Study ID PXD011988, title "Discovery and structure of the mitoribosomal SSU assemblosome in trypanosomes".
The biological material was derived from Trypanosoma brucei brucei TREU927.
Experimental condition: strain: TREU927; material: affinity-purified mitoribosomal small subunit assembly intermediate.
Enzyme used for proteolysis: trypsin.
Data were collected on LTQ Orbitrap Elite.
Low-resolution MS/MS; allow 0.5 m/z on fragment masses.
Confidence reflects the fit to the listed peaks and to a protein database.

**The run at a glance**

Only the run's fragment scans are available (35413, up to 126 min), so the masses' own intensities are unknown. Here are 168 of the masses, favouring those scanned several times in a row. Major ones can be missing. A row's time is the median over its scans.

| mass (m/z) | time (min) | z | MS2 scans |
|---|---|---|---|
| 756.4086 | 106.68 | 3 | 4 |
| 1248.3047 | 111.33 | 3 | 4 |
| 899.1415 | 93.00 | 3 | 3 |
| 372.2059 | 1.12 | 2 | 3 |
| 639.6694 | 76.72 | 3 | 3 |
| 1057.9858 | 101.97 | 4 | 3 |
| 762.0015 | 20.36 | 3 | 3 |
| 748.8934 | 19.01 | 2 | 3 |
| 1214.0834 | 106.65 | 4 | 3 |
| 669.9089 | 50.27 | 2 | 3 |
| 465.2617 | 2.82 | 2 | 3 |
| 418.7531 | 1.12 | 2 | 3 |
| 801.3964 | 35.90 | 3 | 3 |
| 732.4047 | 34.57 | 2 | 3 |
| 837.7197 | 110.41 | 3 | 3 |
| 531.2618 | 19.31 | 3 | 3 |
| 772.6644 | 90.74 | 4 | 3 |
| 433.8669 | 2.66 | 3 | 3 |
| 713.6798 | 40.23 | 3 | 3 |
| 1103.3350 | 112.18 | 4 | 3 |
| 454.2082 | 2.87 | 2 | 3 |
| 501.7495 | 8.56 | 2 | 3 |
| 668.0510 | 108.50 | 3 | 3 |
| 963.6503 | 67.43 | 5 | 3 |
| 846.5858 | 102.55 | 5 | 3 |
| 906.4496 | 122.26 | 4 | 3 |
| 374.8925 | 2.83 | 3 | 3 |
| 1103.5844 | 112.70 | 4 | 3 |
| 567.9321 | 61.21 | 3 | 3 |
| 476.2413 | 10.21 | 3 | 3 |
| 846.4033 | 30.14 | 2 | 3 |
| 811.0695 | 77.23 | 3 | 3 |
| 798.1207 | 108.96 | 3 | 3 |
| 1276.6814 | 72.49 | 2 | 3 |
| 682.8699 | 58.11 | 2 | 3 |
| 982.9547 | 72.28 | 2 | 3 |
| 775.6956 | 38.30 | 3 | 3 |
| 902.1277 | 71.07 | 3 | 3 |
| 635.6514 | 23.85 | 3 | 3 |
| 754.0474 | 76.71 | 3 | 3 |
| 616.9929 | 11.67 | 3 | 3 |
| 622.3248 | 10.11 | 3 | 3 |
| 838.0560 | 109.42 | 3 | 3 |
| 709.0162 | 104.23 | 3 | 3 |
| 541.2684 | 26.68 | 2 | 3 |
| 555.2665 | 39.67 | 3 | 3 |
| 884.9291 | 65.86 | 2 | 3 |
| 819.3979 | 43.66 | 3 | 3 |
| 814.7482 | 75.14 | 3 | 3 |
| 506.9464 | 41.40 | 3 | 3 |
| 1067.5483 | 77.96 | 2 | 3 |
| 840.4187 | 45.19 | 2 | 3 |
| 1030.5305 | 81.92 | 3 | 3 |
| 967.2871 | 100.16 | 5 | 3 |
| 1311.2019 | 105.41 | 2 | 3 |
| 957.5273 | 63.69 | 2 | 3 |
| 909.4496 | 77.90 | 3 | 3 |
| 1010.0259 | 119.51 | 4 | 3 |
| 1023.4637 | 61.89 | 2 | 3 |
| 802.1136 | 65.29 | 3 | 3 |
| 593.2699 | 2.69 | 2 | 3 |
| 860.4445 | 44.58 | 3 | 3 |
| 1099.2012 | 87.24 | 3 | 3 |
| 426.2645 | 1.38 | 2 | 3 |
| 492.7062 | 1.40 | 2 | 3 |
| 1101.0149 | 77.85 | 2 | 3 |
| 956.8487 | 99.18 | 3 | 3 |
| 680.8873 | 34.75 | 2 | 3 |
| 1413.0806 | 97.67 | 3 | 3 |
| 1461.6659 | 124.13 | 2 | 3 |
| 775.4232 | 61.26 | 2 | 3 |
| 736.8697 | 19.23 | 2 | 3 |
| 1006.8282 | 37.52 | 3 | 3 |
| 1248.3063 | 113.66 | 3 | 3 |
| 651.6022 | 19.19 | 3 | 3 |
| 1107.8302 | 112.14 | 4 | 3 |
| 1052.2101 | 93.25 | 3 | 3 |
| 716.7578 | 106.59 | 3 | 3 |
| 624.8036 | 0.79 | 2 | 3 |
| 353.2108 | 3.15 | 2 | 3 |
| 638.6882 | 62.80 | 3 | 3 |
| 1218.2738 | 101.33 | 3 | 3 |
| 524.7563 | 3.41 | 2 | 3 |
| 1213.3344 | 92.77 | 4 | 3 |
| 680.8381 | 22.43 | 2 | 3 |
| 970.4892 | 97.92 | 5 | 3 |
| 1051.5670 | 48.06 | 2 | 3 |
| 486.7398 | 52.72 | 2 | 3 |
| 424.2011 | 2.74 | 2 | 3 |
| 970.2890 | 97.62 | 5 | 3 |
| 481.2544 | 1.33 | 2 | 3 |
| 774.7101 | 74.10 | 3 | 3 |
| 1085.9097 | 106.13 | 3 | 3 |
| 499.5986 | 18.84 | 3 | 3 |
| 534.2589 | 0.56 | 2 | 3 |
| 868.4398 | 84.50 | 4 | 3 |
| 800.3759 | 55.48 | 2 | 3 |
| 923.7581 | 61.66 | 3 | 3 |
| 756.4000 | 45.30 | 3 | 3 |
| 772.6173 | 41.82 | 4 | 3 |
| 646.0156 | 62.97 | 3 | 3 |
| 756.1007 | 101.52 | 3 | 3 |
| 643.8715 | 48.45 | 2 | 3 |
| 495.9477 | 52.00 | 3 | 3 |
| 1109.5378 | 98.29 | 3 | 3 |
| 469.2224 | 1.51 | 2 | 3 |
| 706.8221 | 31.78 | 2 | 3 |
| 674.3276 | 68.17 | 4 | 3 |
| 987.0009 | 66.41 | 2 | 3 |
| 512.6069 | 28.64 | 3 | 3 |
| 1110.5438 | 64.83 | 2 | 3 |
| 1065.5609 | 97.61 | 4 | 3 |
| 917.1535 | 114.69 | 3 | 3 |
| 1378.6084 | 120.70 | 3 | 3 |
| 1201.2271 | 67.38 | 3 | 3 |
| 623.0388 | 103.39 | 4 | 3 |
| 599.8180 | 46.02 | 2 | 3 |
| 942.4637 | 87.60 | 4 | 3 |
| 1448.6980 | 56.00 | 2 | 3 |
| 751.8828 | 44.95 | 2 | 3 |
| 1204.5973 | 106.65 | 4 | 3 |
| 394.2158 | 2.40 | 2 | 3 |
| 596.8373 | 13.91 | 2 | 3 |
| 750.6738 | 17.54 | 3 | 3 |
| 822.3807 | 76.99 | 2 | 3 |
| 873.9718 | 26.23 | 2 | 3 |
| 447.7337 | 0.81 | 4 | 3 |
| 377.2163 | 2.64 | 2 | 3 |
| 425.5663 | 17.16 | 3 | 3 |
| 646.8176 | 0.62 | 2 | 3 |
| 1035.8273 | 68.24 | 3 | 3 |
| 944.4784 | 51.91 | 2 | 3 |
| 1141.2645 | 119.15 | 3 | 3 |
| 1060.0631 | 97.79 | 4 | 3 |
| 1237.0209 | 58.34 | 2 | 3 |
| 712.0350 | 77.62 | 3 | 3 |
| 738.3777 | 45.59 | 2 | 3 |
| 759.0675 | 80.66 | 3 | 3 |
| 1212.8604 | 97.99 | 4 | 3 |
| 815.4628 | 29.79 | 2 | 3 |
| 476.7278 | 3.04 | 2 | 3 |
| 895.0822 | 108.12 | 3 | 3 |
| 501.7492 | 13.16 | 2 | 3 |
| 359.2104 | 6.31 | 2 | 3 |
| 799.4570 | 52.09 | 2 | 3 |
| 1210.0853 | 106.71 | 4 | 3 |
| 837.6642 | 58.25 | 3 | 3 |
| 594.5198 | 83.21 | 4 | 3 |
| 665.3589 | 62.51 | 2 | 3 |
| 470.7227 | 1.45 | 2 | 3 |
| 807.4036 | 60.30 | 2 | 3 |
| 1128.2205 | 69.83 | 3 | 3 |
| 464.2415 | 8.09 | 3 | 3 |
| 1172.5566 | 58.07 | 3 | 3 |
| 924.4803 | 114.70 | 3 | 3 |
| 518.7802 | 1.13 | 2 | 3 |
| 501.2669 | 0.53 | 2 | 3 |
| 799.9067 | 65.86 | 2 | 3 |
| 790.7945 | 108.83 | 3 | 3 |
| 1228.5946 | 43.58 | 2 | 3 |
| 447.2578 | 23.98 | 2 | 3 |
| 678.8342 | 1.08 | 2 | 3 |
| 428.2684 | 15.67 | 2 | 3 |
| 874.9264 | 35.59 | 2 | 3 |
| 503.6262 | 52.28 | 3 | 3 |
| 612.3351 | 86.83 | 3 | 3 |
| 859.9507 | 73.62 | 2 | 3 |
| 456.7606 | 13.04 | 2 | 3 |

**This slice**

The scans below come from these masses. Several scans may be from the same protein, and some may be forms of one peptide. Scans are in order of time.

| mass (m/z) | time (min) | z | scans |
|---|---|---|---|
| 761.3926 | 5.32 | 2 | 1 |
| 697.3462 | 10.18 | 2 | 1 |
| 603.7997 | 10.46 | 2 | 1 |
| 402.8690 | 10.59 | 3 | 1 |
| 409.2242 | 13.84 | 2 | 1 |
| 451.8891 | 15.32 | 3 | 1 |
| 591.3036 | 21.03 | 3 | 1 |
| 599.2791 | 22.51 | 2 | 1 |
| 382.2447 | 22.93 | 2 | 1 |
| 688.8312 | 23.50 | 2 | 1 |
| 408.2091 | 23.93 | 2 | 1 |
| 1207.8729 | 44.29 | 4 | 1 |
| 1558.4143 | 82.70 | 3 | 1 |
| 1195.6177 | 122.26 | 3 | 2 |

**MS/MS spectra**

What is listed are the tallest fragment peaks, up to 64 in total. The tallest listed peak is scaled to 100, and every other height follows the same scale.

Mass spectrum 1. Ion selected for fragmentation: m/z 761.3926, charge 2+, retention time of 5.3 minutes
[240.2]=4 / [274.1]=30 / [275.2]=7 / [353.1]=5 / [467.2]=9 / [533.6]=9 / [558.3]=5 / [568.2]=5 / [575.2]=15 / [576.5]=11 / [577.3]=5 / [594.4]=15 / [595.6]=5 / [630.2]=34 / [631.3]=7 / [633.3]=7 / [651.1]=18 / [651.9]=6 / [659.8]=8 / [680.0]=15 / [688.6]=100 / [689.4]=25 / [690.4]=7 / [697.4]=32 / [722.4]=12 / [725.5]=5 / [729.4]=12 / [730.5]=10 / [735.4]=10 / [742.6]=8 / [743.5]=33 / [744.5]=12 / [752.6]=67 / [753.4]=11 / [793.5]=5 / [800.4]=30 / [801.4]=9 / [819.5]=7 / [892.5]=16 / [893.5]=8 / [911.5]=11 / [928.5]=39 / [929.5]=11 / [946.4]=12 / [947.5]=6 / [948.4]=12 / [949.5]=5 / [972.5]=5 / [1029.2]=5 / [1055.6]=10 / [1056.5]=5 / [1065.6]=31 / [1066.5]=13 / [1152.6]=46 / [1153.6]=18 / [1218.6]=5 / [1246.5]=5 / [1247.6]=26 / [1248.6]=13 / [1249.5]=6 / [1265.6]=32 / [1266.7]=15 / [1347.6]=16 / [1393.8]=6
Proposed peptides:
  KQLSHQAVYYER - confident
Fragment ions:
ion	m/z
b2-NH3	240.2
y3	467.2
y8++	533.6
b5	594.4
b5 isotope	595.6
y4	630.2
y4 isotope	631.3
y10++	633.3
y11++	697.4
b6	722.4
y5	729.4
parent-H2O++	752.6
b7	793.5
y6	800.4
y6 isotope	801.4
b8	892.5
b8 isotope	893.5
y7-NH3	911.5
y7	928.5
y7 isotope	929.5
b9	1055.6
b9 isotope	1056.5
y8	1065.6
y8 isotope	1066.5
y9	1152.6
y9 isotope	1153.6
b10	1218.6
y10-H2O	1247.6
y10	1265.6
y10 isotope	1266.7
b11	1347.6
y11	1393.8

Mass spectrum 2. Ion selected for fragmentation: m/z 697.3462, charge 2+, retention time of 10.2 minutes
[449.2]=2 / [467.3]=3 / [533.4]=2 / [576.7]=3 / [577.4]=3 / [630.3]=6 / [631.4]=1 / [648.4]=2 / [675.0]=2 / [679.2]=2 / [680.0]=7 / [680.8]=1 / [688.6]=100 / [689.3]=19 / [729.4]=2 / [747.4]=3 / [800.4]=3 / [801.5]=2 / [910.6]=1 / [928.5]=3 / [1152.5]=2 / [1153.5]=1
Relative to scan 1, this peptide measures about 128.09 Da lighter. The peaks in common include scan 1's y3, y4, y5, y6, y7 and y9.
Proposed peptides:
  QLSHQAVYYER - confident
Fragment ions:
ion	m/z
y3	467.3
y9++	576.7
b5-NH3	577.4
y4	630.3
y4 isotope	631.4
parent-H2O++	688.6
parent-NH3++	689.3
y5	729.4
b7-NH3	747.4
y6	800.4
y6 isotope	801.5
y7	928.5
y9	1152.5
y9 isotope	1153.5

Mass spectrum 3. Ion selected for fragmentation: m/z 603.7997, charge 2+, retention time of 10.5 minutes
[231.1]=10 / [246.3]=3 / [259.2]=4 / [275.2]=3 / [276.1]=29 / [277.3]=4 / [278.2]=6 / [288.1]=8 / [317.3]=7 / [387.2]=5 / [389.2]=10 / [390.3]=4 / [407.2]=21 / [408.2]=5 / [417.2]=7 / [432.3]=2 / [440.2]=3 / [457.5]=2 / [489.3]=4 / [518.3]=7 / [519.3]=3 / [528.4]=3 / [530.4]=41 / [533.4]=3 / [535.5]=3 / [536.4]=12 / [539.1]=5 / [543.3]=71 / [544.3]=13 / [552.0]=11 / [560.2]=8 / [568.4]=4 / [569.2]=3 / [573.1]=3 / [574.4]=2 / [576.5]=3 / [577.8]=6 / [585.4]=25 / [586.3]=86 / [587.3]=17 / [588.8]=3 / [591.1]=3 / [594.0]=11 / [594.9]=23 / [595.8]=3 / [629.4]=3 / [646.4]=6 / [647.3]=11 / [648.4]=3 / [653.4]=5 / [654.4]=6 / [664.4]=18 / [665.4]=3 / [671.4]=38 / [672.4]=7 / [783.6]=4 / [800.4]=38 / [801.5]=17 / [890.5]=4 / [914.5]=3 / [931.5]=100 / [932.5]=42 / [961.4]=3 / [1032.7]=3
Proposed peptides:
  FKMEQPEAAR - confident
Fragment ions:
ion	m/z
y2	246.3
b2-NH3	259.2
b2	276.1
y3	317.3
b3-H2O	389.2
b3	407.2
b3 isotope	408.2
b4-H2O	518.3
y9++	530.4
b4	536.4
y5	543.3
y5 isotope	544.3
parent-H2O++	594.9
b5-H2O	646.4
b5-NH3	647.3
b5-NH3 isotope	648.4
y6-H2O	653.4
y6-NH3	654.4
b5	664.4
b5 isotope	665.4
y6	671.4
y6 isotope	672.4
y7	800.4
y7 isotope	801.5
b7	890.5
y8-NH3	914.5
y8	931.5
y8 isotope	932.5
b9	1032.7

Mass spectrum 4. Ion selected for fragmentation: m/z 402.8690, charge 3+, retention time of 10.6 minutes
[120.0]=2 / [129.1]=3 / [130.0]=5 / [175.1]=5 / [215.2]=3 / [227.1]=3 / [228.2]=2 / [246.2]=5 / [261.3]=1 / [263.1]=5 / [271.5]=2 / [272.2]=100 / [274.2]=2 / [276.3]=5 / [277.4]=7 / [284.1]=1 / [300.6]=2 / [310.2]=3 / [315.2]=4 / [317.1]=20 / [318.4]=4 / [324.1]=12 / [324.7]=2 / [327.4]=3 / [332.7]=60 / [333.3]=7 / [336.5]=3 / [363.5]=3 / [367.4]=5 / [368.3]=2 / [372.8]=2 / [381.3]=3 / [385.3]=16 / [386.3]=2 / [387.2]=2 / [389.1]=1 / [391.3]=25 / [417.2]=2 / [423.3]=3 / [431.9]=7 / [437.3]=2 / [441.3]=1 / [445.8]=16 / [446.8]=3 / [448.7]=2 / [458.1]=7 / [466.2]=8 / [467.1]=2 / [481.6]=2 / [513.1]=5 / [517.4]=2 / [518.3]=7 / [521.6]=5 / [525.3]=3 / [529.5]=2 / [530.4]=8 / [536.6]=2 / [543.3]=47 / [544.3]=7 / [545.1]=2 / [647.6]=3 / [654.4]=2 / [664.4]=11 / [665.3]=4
Same neutral mass as scan 3, in a different charge state and at about the same time. Recurring here: scan 3's b2, b5, y2, y3, y5 and y9++.
Proposed peptides:
  FKMEQPEAAR - confident
Fragment ions:
ion	m/z
y1	175.1
y2	246.2
y5++	272.2
b2	276.3
y3	317.1
b5-H2O++ or b5-NH3++	324.1
b5++	332.7
b7++	445.8
y8++	466.2
y9++	530.4
y5	543.3
y5 isotope	544.3
b5	664.4
b5 isotope	665.3

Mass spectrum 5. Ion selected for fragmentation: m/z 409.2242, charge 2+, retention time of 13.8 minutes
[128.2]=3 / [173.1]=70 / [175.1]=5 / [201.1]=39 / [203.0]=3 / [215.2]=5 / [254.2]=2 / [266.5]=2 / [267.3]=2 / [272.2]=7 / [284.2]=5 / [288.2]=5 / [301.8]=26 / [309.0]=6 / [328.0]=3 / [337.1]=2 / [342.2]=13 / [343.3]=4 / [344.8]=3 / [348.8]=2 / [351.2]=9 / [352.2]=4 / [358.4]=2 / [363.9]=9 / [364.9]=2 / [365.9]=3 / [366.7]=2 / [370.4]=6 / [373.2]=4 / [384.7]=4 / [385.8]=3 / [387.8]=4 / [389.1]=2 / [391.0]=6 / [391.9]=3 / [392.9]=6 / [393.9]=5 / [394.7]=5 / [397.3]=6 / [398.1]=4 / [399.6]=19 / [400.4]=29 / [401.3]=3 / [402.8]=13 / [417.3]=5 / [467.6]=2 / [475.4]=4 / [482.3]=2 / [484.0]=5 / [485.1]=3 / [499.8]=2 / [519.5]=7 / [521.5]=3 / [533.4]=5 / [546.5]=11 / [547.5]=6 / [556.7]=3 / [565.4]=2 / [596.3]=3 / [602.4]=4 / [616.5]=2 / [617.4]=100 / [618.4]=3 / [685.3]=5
Proposed peptides: none found

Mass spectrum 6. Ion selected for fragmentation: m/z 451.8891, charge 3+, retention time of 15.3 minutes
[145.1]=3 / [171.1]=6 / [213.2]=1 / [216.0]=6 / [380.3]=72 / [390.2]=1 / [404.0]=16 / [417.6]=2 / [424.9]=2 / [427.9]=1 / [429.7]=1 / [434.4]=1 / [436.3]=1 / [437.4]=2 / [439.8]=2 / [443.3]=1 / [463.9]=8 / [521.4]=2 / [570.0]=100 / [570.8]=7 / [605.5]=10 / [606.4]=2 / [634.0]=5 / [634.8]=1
Proposed peptides:
  SGAPDFPSTYRR - confident
Fragment ions:
ion	m/z
b2	145.1
b3	216.0
b8++ or y9+++	380.3
y10+++	404.0
y7++	463.9
y8++	521.4
y9++	570.0
y10++	605.5
y11++	634.0

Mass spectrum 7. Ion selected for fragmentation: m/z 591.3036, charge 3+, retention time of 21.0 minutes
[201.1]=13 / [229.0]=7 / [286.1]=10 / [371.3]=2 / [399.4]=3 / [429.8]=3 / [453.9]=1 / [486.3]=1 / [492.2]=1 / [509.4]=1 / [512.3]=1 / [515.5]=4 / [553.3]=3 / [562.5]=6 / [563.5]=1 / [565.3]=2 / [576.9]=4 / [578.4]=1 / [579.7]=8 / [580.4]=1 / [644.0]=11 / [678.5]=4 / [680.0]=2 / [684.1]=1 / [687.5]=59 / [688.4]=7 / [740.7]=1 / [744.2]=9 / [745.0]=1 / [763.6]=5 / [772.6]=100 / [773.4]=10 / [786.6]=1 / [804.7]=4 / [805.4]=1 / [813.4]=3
Proposed peptides:
  DLGLSYTRPLHENEK - confident
Fragment ions:
ion	m/z
a2	201.1
b2	229.0
b3	286.1
a4	371.3
b4	399.4
y10+++	429.8
y13+++	515.5
y9++	562.5
y10++	644.0
y11++	687.5
y12++	744.2
y13-H2O++	763.6
y13++	772.6
b14++	813.4

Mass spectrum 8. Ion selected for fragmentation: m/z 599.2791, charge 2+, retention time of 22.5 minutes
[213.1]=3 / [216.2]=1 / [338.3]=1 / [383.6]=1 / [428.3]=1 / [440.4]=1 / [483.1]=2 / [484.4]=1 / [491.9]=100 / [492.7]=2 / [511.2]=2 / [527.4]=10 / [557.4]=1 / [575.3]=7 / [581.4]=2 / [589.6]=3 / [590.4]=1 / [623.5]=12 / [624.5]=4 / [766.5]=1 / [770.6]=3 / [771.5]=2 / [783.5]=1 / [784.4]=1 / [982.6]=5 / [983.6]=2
Compared with scan 6, the neutral mass is about 156.10 Da lighter. Recurring here: scan 6's b3. Shifted by that mass, divided by the ion's charge: that scan's y9++ to 491.9 (y8++ here), y10++ to 527.4 (y9++ here).
Proposed peptides:
  SGAPDFPSTYR - confident
Fragment ions:
ion	m/z
b3	216.2
y2	338.3
y8-H2O++	483.1
y8++	491.9
y9++	527.4
b6-H2O	557.4
b6	575.3
y5	623.5
y5 isotope	624.5
y6	770.6
y6 isotope	771.5
y8	982.6
y8 isotope	983.6

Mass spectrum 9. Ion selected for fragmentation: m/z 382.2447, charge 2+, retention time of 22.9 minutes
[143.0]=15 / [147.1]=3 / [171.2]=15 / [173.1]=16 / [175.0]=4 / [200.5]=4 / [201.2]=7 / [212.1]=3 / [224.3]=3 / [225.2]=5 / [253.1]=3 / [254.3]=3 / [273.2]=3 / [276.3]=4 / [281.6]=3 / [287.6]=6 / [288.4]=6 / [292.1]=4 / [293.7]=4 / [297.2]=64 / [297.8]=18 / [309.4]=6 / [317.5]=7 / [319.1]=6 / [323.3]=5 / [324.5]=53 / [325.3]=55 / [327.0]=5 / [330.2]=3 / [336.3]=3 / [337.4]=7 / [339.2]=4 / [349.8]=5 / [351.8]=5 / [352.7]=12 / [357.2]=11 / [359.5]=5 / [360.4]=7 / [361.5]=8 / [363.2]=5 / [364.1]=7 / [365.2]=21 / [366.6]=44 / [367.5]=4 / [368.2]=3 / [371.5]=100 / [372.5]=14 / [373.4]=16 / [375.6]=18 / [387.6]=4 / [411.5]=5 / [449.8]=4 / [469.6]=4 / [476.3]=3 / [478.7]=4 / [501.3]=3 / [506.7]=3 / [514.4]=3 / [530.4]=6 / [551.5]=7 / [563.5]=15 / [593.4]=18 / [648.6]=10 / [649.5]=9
Proposed peptides: unidentified

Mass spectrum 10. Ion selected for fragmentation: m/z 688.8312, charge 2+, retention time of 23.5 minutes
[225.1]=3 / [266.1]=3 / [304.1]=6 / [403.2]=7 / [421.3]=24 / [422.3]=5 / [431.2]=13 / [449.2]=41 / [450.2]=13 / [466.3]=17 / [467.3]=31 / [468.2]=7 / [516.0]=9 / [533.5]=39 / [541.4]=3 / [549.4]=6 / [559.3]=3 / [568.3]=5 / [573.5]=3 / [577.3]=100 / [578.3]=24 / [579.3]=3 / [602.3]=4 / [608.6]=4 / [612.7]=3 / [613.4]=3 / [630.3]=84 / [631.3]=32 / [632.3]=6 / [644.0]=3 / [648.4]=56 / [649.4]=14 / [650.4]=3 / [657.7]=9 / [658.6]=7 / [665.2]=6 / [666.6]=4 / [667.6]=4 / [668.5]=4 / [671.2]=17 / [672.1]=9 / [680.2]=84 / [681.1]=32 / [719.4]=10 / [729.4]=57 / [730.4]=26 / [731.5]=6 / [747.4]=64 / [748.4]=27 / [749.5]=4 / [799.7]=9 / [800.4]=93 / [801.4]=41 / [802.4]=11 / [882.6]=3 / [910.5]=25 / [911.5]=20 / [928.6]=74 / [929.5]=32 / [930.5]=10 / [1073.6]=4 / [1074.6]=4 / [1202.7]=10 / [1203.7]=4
Against scan 2, this peptide measures about 17.03 Da lighter. Shared peaks include scan 2's y3, y4, y5, y6 and y7.
Proposed peptides:
  [Gln->pyro-Glu]-QLSHQAVYYER - confident
Fragment ions:
ion	m/z
b2	225.1
y2	304.1
a4	421.3
b4-H2O	431.2
b4	449.2
y3	467.3
y3 isotope	468.2
y8++	533.5
a5	549.4
b5-H2O	559.3
b5	577.3
b5 isotope	578.3
y4-NH3	613.4
y4	630.3
y4 isotope	631.3
b6	648.4
b6 isotope	649.4
parent-H2O++	680.2
a7	719.4
y5	729.4
b7	747.4
b7 isotope	748.4
y6	800.4
y6 isotope	801.4
b8	910.5
y7	928.6
y7 isotope	929.5
b9	1073.6
b9 isotope	1074.6
b10	1202.7
b10 isotope	1203.7

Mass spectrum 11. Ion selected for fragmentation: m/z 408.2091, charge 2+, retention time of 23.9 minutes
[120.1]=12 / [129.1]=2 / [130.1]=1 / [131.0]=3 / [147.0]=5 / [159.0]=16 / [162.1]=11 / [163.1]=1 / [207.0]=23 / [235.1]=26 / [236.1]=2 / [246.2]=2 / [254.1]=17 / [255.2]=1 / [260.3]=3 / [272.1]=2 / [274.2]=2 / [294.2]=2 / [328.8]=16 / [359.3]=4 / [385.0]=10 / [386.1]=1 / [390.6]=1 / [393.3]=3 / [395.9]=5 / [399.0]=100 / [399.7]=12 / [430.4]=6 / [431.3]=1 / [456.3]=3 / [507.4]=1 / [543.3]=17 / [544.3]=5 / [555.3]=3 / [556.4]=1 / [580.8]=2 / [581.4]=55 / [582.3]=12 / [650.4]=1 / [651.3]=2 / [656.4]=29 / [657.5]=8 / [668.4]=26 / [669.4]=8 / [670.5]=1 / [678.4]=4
Proposed peptides:
  FSGMFVK - confident
Fragment ions:
ion	m/z
y1	147.0
a2	207.0
b2	235.1
y2	246.2
b3-H2O	274.2
y3	393.3
parent-H2O++	399.0
y5	581.4
y5 isotope	582.3
y6	668.4
b6	669.4
b6 isotope	670.5

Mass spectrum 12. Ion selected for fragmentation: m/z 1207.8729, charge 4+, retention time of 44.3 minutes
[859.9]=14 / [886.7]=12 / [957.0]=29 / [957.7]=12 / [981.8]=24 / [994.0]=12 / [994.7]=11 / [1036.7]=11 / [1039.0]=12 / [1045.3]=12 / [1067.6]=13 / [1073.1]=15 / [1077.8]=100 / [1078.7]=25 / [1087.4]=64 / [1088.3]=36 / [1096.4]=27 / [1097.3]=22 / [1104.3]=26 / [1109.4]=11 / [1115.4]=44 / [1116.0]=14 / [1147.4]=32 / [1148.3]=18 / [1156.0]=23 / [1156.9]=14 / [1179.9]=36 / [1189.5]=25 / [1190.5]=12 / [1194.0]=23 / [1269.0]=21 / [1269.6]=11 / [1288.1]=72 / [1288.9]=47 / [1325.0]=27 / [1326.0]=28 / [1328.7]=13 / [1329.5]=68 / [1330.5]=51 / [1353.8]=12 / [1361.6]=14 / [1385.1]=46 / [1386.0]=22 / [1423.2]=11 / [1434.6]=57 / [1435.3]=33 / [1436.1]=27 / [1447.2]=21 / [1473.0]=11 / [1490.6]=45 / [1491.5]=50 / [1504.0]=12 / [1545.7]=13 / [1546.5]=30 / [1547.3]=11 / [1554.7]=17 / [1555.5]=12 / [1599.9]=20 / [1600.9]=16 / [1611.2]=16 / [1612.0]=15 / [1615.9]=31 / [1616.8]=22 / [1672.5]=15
Proposed peptides: unknown

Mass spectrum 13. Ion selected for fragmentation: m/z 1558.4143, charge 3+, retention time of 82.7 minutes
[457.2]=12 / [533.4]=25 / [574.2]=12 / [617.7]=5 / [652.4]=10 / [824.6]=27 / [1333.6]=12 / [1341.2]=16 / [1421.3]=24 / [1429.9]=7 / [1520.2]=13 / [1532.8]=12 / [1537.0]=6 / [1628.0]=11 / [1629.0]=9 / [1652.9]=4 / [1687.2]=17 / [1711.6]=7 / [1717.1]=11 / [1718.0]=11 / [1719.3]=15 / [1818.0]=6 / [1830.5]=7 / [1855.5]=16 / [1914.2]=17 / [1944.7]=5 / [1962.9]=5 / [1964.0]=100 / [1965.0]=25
Proposed peptides: unknown

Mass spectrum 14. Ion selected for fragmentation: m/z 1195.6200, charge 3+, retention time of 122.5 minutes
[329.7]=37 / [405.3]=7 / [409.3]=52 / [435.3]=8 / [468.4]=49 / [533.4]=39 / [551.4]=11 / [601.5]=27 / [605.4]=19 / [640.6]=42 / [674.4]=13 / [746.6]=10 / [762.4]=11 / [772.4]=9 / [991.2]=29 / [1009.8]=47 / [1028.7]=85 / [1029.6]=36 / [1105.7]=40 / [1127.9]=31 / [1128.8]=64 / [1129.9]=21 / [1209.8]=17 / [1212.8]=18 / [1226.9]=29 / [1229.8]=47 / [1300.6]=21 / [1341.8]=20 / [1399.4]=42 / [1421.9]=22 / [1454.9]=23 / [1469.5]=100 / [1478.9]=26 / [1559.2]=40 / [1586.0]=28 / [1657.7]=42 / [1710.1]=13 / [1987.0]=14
Proposed peptides: unidentified

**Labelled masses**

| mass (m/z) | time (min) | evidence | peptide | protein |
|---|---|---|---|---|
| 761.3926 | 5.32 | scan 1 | KQLSHQAVYYER | Uncharacterized protein (Q4GZ99) |
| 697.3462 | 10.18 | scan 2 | QLSHQAVYYER | Uncharacterized protein (Q4GZ99) |
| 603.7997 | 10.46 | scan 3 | FKMEQPEAAR | Uncharacterized protein (Q4GZ99) |
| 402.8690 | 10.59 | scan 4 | FKMEQPEAAR | Uncharacterized protein (Q4GZ99) |
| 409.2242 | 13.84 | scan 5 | unassigned | - |
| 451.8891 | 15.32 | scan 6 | SGAPDFPSTYRR | Uncharacterized protein (Q4GZ99) |
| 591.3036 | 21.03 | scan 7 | DLGLSYTRPLHENEK | Uncharacterized protein (Q4GZ99) |
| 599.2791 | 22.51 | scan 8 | SGAPDFPSTYR | Uncharacterized protein (Q4GZ99) |
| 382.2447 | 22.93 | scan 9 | unassigned | - |
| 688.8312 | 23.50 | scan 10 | [Gln->pyro-Glu]-QLSHQAVYYER | Uncharacterized protein (Q4GZ99) |
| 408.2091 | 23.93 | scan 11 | FSGMFVK | Uncharacterized protein (Q4GZ99) |
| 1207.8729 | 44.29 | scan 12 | unassigned | - |
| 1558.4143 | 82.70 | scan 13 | unassigned | - |
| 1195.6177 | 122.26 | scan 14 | unassigned | - |

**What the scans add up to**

- Scans 1, 2, 3, 4, 6, 7, 8, 10 and 11: 7 peptides of Uncharacterized protein (TB927.1.1200, Q4GZ99). These scans cover residues 340-366, 370-379, 390-396 and 401-412 of its 429 residues.